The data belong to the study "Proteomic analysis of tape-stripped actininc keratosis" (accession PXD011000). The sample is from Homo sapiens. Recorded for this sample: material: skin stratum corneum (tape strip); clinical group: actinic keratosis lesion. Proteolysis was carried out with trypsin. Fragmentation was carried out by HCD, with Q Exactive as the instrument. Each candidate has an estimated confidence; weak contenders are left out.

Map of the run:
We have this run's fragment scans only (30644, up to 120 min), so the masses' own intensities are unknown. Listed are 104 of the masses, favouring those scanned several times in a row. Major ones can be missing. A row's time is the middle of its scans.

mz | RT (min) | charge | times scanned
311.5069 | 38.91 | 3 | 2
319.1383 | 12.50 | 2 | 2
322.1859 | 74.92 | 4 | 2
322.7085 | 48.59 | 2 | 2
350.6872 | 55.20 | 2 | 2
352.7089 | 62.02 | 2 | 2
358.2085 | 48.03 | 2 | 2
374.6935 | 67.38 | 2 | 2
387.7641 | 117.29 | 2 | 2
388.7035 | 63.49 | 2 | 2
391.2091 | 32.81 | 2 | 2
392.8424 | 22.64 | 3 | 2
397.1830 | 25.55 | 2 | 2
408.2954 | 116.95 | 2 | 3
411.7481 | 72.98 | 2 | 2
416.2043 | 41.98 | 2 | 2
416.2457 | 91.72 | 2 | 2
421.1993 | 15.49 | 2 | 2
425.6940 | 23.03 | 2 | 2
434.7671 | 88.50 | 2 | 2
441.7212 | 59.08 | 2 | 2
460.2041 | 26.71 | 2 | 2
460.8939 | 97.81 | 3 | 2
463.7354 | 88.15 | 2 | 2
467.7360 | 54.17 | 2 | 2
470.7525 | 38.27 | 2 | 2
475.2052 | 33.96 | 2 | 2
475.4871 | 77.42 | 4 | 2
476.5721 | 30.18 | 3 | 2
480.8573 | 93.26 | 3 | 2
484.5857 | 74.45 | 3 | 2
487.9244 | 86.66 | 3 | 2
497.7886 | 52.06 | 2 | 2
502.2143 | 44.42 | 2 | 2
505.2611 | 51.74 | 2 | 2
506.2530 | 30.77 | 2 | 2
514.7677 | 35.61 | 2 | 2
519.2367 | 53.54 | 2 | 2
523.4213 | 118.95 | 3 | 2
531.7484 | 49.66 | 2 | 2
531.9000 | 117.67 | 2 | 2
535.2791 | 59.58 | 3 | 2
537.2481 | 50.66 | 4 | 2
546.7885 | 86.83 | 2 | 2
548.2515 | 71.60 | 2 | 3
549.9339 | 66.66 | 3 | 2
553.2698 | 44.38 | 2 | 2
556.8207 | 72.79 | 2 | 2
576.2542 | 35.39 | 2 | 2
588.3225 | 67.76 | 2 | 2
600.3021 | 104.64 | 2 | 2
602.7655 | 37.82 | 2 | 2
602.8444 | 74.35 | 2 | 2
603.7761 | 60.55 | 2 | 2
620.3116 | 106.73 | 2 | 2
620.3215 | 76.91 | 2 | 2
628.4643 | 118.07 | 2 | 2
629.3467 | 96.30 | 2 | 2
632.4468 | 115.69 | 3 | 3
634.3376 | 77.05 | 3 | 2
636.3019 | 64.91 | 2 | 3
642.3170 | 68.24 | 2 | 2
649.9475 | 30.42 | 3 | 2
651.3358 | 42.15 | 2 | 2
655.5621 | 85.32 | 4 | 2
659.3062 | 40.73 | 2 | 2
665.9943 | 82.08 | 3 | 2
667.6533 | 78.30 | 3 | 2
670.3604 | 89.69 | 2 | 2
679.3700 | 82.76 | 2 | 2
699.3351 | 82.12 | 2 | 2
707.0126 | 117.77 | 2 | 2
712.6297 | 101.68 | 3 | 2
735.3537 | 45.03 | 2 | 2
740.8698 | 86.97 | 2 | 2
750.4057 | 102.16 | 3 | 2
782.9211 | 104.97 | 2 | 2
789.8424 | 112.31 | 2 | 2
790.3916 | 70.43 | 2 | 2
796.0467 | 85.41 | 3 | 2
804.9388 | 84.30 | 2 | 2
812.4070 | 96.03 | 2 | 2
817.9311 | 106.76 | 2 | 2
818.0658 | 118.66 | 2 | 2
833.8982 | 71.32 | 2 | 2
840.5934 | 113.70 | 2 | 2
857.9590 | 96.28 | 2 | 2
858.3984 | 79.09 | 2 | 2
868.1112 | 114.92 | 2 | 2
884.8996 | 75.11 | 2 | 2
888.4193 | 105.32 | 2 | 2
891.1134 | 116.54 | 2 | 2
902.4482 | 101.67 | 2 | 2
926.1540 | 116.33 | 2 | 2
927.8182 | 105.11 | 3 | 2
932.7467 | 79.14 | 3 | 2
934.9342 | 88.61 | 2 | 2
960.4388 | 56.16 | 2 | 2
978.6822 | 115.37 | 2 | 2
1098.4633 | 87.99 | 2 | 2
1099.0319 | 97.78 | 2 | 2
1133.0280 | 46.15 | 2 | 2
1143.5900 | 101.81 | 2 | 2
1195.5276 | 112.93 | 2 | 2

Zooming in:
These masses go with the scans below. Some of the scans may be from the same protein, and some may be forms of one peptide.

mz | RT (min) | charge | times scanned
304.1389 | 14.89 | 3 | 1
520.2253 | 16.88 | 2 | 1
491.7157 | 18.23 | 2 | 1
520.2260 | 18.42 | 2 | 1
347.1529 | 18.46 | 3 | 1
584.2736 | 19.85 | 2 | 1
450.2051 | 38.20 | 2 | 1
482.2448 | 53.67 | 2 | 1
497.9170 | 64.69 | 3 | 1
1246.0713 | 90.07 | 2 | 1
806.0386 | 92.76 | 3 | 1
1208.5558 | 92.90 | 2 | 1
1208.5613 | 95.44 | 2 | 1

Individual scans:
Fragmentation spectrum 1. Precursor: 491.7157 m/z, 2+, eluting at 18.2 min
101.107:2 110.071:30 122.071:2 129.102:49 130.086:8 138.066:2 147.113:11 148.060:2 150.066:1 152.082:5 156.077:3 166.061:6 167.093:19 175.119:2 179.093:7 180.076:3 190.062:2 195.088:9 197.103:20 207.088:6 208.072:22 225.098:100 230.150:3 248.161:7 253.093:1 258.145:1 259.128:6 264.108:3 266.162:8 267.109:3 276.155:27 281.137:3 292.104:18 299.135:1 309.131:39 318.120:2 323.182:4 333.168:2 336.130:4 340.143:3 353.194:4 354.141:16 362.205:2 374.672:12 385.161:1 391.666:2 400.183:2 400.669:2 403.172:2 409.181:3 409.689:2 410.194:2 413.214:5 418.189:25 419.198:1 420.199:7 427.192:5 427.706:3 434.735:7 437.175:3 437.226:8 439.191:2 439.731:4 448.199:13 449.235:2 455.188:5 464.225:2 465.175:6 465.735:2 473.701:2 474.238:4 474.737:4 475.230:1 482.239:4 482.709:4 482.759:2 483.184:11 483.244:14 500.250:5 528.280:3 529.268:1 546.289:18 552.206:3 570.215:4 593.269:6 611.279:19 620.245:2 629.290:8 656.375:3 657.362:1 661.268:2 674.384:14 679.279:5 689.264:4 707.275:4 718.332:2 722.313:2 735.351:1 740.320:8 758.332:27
Likeliest peptide: SHEESHKE
Assignment confidence: 99%
Runners-up: none
Interpreted peaks: 148.06 y1, 276.16 y2, 413.21 y3, 500.25 y4, 629.29 y5, 758.33 y6, 448.20 y7^2+, 225.10 b2, 354.14 b3, 483.18 b4, 570.22 b5, 707.28 b6, 418.19 b7^2+, 258.15 y2-H2O, 259.13 y2-NH3, 482.24 y4-H2O, 611.28 y5-H2O, 740.32 y6-H2O, 439.19 y7-H2O^2+, 207.09 b2-H2O, 336.13 b3-H2O, 465.18 b4-H2O, 552.21 b5-H2O, 689.26 b6-H2O, 409.18 b7-H2O^2+, 197.10 a2, 455.19 a4, 679.28 a6, 482.71 parent-H2O^2+, 266.16 internal HK, 267.11 internal HE, 353.19 internal SHK, 101.11 Imm-K, 110.07 Imm-H

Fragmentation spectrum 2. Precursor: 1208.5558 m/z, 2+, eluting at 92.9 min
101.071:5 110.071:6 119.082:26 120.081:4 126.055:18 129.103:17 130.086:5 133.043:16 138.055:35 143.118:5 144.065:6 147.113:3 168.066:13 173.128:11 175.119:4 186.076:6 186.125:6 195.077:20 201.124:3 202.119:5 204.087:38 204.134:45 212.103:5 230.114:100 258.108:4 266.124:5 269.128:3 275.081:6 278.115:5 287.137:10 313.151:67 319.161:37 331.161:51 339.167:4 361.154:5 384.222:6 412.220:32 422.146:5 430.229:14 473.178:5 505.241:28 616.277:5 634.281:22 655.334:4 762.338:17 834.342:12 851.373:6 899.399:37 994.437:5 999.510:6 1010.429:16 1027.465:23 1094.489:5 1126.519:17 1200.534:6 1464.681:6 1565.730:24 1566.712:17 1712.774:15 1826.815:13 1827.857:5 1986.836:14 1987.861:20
Likeliest peptide: TQTVC(cam)NFTD(-h2o)GALVQHQEWDGK
Assignment confidence: 80%
Runners-up: none
Interpreted peaks: 147.11 y1, 204.13 y2, 319.16 y3, 505.24 y4, 634.28 y5, 762.34 y6, 899.40 y7, 1027.47 y8, 1126.52 y9, 1464.68 y13, 1565.73 y14, 230.11 b2, 331.16 b3, 430.23 b4, 851.37 b7, 129.10 y1-H2O, 130.09 y1-NH3, 186.13 y2-H2O, 616.28 y5-H2O, 1010.43 y8-NH3, 212.10 b2-H2O, 313.15 b3-H2O, 412.22 b4-H2O, 834.34 b7-NH3, 202.12 a2, 173.13 internal TV-CO, 201.12 internal TV, 258.11 internal QE, 266.12 internal QH, 275.08 internal C(cam)N, 339.17 internal D(-h2o)GAL, 361.15 internal TVC(cam), 422.15 internal C(cam)NF, 101.07 Imm-Q, 110.07 Imm-H, 120.08 Imm-F, 133.04 Imm-C(cam)

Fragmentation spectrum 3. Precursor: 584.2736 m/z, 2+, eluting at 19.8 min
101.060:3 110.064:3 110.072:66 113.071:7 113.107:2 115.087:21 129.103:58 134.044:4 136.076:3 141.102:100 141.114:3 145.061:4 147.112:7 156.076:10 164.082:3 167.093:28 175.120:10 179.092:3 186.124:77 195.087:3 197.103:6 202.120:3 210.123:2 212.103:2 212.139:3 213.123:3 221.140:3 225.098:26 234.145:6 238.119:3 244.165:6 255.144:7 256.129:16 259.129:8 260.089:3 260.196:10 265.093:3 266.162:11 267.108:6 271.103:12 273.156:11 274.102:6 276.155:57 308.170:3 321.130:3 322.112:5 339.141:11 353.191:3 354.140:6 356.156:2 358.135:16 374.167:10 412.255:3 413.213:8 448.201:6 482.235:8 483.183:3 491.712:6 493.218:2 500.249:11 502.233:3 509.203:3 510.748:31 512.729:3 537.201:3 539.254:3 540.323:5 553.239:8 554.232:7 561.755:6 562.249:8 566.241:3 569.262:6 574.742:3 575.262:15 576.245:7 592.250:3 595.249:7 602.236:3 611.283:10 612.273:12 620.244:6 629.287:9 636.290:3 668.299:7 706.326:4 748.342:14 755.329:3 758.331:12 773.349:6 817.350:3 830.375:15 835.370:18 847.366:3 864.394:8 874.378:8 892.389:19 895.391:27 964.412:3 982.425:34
Relative to scan 1, this peptide measures about 185.12 Da heavier. Recurring here: scan 1's y2, y3, y4, y5, y6 and y7^2+. Shifted by that mass, divided by the ion's charge: that scan's b3 to 539.25 (b4 here), b4 to 668.30 (b5 here), b5 to 755.33 (b6 here), b6 to 892.39 (b7 here), b7^2+ to 510.75 (b8^2+ here).
Likeliest peptide: (cam)-KSHEESHKE
Assignment confidence: 85%
Runners-up: none
Interpreted peaks: 276.16 y2, 413.21 y3, 500.25 y4, 629.29 y5, 758.33 y6, 895.39 y7, 448.20 y7^2+, 982.43 y8, 491.71 y8^2+, 186.12 b1, 273.16 b2, 539.25 b4, 668.30 b5, 755.33 b6, 892.39 b7, 510.75 b8^2+, 259.13 y2-NH3, 482.24 y4-H2O, 611.28 y5-H2O, 964.41 y8-H2O, 255.14 b2-H2O, 256.13 b2-NH3, 874.38 b7-H2O, 502.23 b8-NH3^2+, 864.39 a7, 575.26 parent-H2O^2+, 197.10 internal SH-CO, 225.10 internal SH, 266.16 internal HK, 267.11 internal HE, 353.19 internal SHK, 354.14 internal SHE, 483.18 internal SHEE, 110.07 Imm-H

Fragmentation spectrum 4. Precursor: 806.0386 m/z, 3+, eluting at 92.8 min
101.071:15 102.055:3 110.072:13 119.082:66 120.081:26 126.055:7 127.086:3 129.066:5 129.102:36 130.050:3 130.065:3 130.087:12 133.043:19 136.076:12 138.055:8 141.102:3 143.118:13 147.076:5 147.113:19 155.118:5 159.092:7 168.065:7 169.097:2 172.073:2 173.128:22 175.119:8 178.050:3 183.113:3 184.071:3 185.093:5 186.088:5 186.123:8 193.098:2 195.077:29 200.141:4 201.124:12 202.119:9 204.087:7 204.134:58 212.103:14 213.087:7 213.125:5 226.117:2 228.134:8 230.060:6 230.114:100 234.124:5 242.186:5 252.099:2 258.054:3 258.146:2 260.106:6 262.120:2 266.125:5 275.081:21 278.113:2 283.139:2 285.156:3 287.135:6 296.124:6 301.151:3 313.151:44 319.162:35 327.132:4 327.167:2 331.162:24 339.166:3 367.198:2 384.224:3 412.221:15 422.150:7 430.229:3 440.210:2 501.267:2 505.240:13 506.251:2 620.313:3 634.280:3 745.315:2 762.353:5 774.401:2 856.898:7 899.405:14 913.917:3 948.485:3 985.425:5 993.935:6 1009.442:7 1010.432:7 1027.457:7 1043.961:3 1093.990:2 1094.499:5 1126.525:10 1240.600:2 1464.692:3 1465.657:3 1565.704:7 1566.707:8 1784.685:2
Likeliest peptide: TQTVC(cam)NFTD(-h2o)GALVQHQEWDGK
Assignment confidence: 75%
Runners-up: TQTVC(cam)NFT(-h2o)DGALVQHQEWDGK, probability 10%
The peaks do not settle the modification site.
Interpreted peaks (top candidate): 147.11 y1, 204.13 y2, 319.16 y3, 505.24 y4, 634.28 y5, 762.35 y6, 899.41 y7, 1027.46 y8, 1126.53 y9, 620.31 y10^2+, 1464.69 y13, 1565.70 y14, 856.90 y15^2+, 913.92 y16^2+, 993.94 y17^2+, 1093.99 y19^2+, 230.11 b2, 331.16 b3, 430.23 b4, 129.10 y1-H2O, 130.09 y1-NH3, 186.12 y2-H2O, 301.15 y3-H2O, 745.32 y6-NH3, 1009.44 y8-H2O, 1010.43 y8-NH3, 985.43 y17-NH3^2+, 212.10 b2-H2O, 213.09 b2-NH3, 313.15 b3-H2O, 412.22 b4-H2O, 202.12 a2, 129.07 internal GA, 173.13 internal TV-CO, 183.11 internal TV-H2O, 200.14 internal VQ-CO, 201.12 internal TV, 228.13 internal VQ, 234.12 internal NF-CO, 260.11 internal VC(cam), 262.12 internal NF, 266.13 internal QH, 275.08 internal C(cam)N, 327.13 internal TD(-h2o)GA, 339.17 internal D(-h2o)GAL, 422.15 internal C(cam)NF, 101.07 Imm-Q, 102.06 Imm-E, 110.07 Imm-H, 120.08 Imm-F, 133.04 Imm-C(cam), 159.09 Imm-W, 1094.50 y19^2+ isotope, 1566.71 y14 isotope

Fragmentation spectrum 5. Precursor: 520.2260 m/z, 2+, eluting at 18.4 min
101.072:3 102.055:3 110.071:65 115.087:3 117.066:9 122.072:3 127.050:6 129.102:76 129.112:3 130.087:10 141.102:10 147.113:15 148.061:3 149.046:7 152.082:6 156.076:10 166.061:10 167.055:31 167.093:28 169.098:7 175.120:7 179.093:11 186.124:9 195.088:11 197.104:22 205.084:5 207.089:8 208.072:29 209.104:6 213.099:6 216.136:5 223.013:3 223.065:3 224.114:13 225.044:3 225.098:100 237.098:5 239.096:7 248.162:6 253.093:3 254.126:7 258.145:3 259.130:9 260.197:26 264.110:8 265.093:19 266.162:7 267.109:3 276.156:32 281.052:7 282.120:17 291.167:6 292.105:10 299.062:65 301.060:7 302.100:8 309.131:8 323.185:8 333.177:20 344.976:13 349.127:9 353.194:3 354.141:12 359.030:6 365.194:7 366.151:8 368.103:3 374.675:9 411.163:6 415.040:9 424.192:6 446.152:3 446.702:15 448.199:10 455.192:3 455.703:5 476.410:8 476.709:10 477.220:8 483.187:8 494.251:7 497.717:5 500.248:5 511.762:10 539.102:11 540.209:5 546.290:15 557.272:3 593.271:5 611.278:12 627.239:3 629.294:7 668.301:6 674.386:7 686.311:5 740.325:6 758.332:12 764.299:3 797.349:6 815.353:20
Likeliest peptide: (cam)-SHEESHKE
Assignment confidence: 30%
Runners-up: SH(cam)EESHKE, probability 20%; SHEE(cam)SHKE, probability 15%; SHE(cam)ESHKE, probability 5%
The peaks do not settle the modification site.
Interpreted peaks (top candidate): 148.06 y1, 276.16 y2, 500.25 y4, 629.29 y5, 758.33 y6, 448.20 y7^2+, 282.12 b2, 411.16 b3, 540.21 b4, 627.24 b5, 764.30 b6, 446.70 b7^2+, 258.15 y2-H2O, 259.13 y2-NH3, 611.28 y5-H2O, 740.33 y6-H2O, 264.11 b2-H2O, 117.07 a1, 254.13 a2, 353.19 internal SHK, 354.14 internal ESH, 483.19 internal HEES, 102.06 Imm-E, 110.07 Imm-H

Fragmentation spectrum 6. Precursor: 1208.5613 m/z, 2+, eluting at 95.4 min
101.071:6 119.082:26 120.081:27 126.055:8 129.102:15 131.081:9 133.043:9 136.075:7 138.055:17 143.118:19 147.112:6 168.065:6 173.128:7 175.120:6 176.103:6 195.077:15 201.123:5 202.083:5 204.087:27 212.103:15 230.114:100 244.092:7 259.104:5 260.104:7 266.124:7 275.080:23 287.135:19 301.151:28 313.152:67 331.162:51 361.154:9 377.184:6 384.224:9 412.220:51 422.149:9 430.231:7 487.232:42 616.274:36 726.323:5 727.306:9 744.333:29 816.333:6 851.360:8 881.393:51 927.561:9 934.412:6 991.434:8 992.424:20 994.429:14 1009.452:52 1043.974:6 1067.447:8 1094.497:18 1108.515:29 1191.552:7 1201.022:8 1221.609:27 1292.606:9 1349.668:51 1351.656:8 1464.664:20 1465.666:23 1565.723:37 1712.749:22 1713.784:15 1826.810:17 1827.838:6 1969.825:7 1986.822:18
Likeliest peptide: TQTVC(cam)NFTDGALVQHQEWD(-h2o)GK
Assignment confidence: 85%
Runners-up: none
Interpreted peaks: 147.11 y1, 301.15 y3, 487.23 y4, 616.27 y5, 744.33 y6, 881.39 y7, 1009.45 y8, 1108.52 y9, 1221.61 y10, 1349.67 y12, 1565.72 y14, 230.11 b2, 331.16 b3, 430.23 b4, 851.36 b7, 1067.45 b9, 129.10 y1-H2O, 726.32 y6-H2O, 727.31 y6-NH3, 991.43 y8-H2O, 992.42 y8-NH3, 1969.83 y17-NH3, 212.10 b2-H2O, 313.15 b3-H2O, 412.22 b4-H2O, 934.41 b8-H2O, 173.13 internal TV-CO, 201.12 internal TV, 244.09 internal DGA, 260.10 internal VC(cam), 266.12 internal QH, 275.08 internal C(cam)N, 361.15 internal TVC(cam), 422.15 internal C(cam)NF, 101.07 Imm-Q, 120.08 Imm-F, 133.04 Imm-C(cam)

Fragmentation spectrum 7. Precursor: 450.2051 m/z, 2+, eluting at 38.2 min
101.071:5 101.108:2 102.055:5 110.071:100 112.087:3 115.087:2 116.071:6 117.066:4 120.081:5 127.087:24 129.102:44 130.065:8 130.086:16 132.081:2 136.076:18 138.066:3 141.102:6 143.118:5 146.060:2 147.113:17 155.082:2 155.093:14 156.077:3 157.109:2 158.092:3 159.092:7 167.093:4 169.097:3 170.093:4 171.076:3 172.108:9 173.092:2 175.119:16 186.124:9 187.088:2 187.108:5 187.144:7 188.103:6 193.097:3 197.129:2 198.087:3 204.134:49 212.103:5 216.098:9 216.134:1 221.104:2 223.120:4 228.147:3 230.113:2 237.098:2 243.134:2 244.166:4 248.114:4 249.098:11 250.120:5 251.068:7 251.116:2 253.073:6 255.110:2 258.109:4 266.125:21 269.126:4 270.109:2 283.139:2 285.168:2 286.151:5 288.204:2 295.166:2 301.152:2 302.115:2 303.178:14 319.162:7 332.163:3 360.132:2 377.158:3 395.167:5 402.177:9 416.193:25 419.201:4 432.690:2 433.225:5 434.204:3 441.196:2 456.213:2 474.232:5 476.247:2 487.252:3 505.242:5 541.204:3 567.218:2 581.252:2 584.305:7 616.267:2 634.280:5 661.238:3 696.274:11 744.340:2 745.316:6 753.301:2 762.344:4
Likeliest peptide: HQEWDGK
Assignment confidence: 99%
Runners-up: none
Interpreted peaks: 147.11 y1, 204.13 y2, 319.16 y3, 505.24 y4, 634.28 y5, 762.34 y6, 266.13 b2, 395.17 b3, 581.25 b4, 696.27 b5, 753.30 b6, 129.10 y1-H2O, 130.09 y1-NH3, 186.12 y2-H2O, 187.11 y2-NH3, 301.15 y3-H2O, 616.27 y5-H2O, 744.34 y6-H2O, 745.32 y6-NH3, 248.11 b2-H2O, 249.10 b2-NH3, 441.20 parent-H2O^2+, 230.11 internal QE-CO, 258.11 internal QE, 302.12 internal WD, 101.07 Imm-Q, 101.11 Imm-K, 102.06 Imm-E, 110.07 Imm-H, 159.09 Imm-W

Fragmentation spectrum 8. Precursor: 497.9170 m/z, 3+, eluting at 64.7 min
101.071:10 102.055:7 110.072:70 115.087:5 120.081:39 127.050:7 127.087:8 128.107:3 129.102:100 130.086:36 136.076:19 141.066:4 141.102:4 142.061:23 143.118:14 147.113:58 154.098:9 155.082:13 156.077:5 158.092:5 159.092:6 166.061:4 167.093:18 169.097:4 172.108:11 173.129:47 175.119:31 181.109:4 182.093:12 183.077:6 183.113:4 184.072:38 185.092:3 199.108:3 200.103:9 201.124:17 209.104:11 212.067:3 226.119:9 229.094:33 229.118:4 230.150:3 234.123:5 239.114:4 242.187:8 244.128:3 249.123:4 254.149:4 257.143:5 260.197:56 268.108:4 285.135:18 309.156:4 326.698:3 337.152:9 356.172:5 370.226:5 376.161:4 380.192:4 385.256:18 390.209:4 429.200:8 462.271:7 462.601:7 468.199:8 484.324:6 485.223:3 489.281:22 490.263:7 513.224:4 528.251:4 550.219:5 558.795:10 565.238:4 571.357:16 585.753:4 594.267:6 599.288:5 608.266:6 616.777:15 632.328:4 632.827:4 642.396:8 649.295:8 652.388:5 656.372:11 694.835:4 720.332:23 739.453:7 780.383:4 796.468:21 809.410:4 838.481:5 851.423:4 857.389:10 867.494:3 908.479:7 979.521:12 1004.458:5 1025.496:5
Likeliest peptide: (cam)-GNFHAVYRDDLK
Assignment confidence: 70%
Runners-up: none
Interpreted peaks: 147.11 y1, 260.20 y2, 809.41 y6, 908.48 y7, 979.52 y8, 490.26 y8^2+, 558.80 y9^2+, 632.33 y10^2+, 229.09 b2, 376.16 b3, 513.22 b4, 616.78 b10^2+, 129.10 y1-H2O, 130.09 y1-NH3, 242.19 y2-H2O, 212.07 b2-NH3, 608.27 b10-NH3^2+, 485.22 a4, 356.17 internal FHA, 110.07 Imm-H, 120.08 Imm-F, 136.08 Imm-Y, 632.83 y10^2+ isotope

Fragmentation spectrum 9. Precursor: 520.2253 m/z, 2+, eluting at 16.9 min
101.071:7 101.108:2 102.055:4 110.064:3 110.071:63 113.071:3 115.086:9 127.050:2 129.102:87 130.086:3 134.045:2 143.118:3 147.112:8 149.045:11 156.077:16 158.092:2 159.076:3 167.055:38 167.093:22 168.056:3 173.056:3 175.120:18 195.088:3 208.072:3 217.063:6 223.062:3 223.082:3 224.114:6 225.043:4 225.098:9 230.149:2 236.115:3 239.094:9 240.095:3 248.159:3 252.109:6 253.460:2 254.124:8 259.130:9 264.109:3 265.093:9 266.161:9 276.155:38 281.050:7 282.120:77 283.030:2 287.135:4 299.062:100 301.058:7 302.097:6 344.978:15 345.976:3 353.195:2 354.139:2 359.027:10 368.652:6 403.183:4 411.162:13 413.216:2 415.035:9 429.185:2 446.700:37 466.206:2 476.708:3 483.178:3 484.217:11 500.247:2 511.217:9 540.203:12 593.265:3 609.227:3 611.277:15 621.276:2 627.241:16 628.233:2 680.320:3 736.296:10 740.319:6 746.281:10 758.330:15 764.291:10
Likeliest peptide: (cam)-SHEESHKE
Assignment confidence: 40%
Runners-up: SH(cam)EESHKE, probability 30%
The peaks do not settle the modification site.
Interpreted peaks (top candidate): 276.16 y2, 413.22 y3, 500.25 y4, 758.33 y6, 282.12 b2, 411.16 b3, 540.20 b4, 627.24 b5, 764.29 b6, 446.70 b7^2+, 259.13 y2-NH3, 611.28 y5-H2O, 740.32 y6-H2O, 264.11 b2-H2O, 609.23 b5-H2O, 746.28 b6-H2O, 254.12 a2, 736.30 a6, 511.22 parent-H2O^2+, 353.20 internal SHK, 354.14 internal ESH, 101.11 Imm-K, 102.06 Imm-E, 110.07 Imm-H

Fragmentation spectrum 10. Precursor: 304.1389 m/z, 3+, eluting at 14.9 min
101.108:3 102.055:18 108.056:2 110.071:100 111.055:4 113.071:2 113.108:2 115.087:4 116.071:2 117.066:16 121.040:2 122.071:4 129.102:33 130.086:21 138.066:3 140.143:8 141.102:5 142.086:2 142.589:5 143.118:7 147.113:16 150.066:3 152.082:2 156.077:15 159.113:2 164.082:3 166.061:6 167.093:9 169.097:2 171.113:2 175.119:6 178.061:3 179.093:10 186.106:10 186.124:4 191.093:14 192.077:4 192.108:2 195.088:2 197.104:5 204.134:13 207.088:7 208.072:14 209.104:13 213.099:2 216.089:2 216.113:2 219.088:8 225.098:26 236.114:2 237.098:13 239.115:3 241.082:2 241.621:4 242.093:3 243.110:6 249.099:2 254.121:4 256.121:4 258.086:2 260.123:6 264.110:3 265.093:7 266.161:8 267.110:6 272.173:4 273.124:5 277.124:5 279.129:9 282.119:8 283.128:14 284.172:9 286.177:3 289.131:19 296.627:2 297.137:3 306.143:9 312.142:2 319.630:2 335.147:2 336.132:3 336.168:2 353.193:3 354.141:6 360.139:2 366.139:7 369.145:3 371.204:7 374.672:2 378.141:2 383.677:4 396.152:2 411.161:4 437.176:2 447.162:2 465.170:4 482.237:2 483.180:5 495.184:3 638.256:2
Likeliest peptide: (cam)-SHEESHK
Assignment confidence: 80%
Runners-up: none
Interpreted peaks: 147.11 y1, 284.17 y2, 142.59 y2^2+, 371.20 y3, 186.11 y3^2+, 383.68 y6^2+, 256.12 y6^3+, 282.12 b2, 411.16 b3, 129.10 y1-H2O, 130.09 y1-NH3, 266.16 y2-H2O, 353.19 y3-H2O, 482.24 y4-H2O, 241.62 y4-H2O^2+, 306.14 y5-H2O^2+, 374.67 y6-H2O^2+, 264.11 b2-H2O, 117.07 a1, 336.13 internal ESH-H2O, 354.14 internal ESH, 378.14 internal HEE-H2O, 396.15 internal HEE, 483.18 internal HEES, 101.11 Imm-K, 102.06 Imm-E, 110.07 Imm-H

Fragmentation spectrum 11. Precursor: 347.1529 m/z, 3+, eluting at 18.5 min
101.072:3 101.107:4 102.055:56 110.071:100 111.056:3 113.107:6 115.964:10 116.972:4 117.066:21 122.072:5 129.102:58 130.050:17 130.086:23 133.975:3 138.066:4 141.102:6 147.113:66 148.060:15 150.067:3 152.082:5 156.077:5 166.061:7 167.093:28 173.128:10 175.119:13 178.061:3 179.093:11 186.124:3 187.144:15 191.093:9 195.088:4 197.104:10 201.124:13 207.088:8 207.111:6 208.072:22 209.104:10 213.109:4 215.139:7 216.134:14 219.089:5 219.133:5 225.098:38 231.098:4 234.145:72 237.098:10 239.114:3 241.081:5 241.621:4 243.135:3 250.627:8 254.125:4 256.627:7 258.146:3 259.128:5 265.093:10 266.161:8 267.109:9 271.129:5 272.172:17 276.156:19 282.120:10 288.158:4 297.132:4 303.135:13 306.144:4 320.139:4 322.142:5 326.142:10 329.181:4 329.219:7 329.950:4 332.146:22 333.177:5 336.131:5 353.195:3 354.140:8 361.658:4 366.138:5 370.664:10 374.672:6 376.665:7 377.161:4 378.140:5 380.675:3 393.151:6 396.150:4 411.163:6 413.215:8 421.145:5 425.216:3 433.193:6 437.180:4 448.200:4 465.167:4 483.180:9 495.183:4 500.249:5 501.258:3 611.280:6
Against scan 1, this peptide measures about 57.02 Da heavier. Recurring here: that scan's b2, y1, y2, y3 and y4. Shifted by that mass: that scan's b3 to 411.16.
Likeliest peptide: SHE(cam)ESHKE
Assignment confidence: 65%
Runners-up: (cam)-SHEESHKE, probability 15%; SHEE(cam)SHKE, probability 5%
The peaks do not settle the modification site.
Interpreted peaks (top candidate): 148.06 y1, 276.16 y2, 413.22 y3, 207.11 y3^2+, 500.25 y4, 250.63 y4^2+, 225.10 b2, 411.16 b3, 130.05 y1-H2O, 258.15 y2-H2O, 259.13 y2-NH3, 241.62 y4-H2O^2+, 611.28 y5-H2O, 306.14 y5-H2O^2+, 207.09 b2-H2O, 393.15 b3-H2O, 197.10 a2, 336.13 internal ESH-H2O, 353.20 internal SHK, 354.14 internal ESH, 101.11 Imm-K, 102.06 Imm-E, 110.07 Imm-H

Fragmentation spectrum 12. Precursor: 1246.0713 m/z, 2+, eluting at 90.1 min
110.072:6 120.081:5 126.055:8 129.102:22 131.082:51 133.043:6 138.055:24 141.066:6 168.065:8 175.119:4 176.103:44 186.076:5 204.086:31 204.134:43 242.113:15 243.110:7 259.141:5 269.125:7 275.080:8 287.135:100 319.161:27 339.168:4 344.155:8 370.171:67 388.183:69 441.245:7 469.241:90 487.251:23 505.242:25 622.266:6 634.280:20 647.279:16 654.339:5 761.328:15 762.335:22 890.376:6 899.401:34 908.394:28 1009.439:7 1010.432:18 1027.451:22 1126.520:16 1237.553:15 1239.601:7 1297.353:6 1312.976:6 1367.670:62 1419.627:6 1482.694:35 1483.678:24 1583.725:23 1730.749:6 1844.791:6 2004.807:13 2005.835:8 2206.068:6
Compared with scan 7, this peptide measures about 1591.73 Da heavier. Shared peaks include that scan's y2, y3, y4, y5 and y6.
Likeliest peptide: (cam)-TQTVC(cam)NFTDGALVQHQEWDGK
Assignment confidence: 75%
Runners-up: none
Interpreted peaks: 204.13 y2, 319.16 y3, 505.24 y4, 634.28 y5, 762.34 y6, 899.40 y7, 1027.45 y8, 1126.52 y9, 1239.60 y10, 1367.67 y12, 1482.69 y13, 1583.73 y14, 287.14 b2, 388.18 b3, 487.25 b4, 647.28 b5, 761.33 b6, 908.39 b7, 1009.44 b8, 129.10 y1-H2O, 1010.43 y8-NH3, 269.13 b2-H2O, 370.17 b3-H2O, 469.24 b4-H2O, 890.38 b7-H2O, 131.08 a1, 259.14 a2, 1237.55 parent-NH3^2+, 275.08 internal C(cam)N, 110.07 Imm-H, 120.08 Imm-F, 133.04 Imm-C(cam)

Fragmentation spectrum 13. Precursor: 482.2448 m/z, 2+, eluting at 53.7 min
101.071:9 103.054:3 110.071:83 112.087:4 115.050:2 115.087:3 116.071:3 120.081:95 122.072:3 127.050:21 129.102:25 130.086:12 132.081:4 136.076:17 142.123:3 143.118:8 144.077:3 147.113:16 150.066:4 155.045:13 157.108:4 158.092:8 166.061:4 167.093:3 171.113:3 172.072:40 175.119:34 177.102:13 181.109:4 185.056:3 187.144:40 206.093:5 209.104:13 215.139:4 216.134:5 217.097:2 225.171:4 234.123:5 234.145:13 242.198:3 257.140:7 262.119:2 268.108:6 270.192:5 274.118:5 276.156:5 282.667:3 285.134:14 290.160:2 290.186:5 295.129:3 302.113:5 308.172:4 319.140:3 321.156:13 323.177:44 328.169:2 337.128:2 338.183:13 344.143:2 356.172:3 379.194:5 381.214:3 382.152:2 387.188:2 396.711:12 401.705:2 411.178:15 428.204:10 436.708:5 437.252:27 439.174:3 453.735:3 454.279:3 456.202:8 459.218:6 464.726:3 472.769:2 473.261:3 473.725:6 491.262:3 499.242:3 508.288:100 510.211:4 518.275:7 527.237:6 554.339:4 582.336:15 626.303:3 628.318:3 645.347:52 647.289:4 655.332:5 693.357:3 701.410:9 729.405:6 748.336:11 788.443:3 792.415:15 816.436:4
Likeliest peptide: GNFHAVYR
Assignment confidence: 99%
Runners-up: none
Interpreted peaks: 175.12 y1, 338.18 y2, 437.25 y3, 508.29 y4, 645.35 y5, 323.18 y5^2+, 792.42 y6, 396.71 y6^2+, 453.74 y7^2+, 172.07 b2, 319.14 b3, 456.20 b4, 527.24 b5, 626.30 b6, 157.11 y1-H2O, 158.09 y1-NH3, 321.16 y2-NH3, 491.26 y4-NH3, 628.32 y5-NH3, 155.05 b2-NH3, 302.11 b3-NH3, 439.17 b4-NH3, 510.21 b5-NH3, 144.08 a2, 428.20 a4, 499.24 a5, 473.73 parent-NH3^2+, 143.12 internal AV-CO, 171.11 internal AV, 181.11 internal HA-CO, 209.10 internal HA, 234.12 internal NF-CO, 257.14 internal FH-CO, 262.12 internal NF, 285.13 internal FH, 308.17 internal HAV, 356.17 internal FHA, 110.07 Imm-H, 112.09 Imm-R-NH3, 120.08 Imm-F, 136.08 Imm-Y

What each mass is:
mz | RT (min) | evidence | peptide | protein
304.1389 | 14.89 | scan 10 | (cam)-SHEESHK (uncertain) | S100A8, if the peptide is right
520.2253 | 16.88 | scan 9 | (cam)-SHEESHKE (only a guess) | S100A8, if the peptide is right
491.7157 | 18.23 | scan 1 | SHEESHKE | S100A8
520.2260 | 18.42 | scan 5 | (cam)-SHEESHKE (only a guess) | S100A8, if the peptide is right
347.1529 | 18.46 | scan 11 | SHE(cam)ESHKE (site uncertain) | S100A8
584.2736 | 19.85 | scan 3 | (cam)-KSHEESHKE | S100A8
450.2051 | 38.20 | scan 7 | HQEWDGK | FABP5 (or a close relative)
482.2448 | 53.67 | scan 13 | GNFHAVYR | S100A8
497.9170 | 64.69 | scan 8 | (cam)-GNFHAVYRDDLK (uncertain) | S100A8, if the peptide is right
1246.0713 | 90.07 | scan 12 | (cam)-TQTVC(cam)NFTDGALVQHQEWDGK (uncertain) | FABP5 (or a close relative), if the peptide is right
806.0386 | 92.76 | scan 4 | TQTVC(cam)NFTD(-h2o)GALVQHQEWDGK (site uncertain) | FABP5 (or a close relative)
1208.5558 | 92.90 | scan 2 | TQTVC(cam)NFTD(-h2o)GALVQHQEWDGK (uncertain) | FABP5 (or a close relative), if the peptide is right
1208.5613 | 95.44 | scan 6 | TQTVC(cam)NFTDGALVQHQEWD(-h2o)GK | FABP5 (or a close relative)

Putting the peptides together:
- Scans 1, 3, 11 and 13: 3 peptides of Protein S100-A8 (S100A8, P05109). These scans cover residues 24-31 and 85-93 of its 93 residues. Scans 5, 8, 9 and 10 may belong here too.
- Scans 4, 6 and 7: 2 peptides of Fatty acid-binding protein 5 (FABP5, Q01469). These scans cover residues 83-103 of its 135 residues. Each could also come from a close relative. Scans 2 and 12 may belong here too.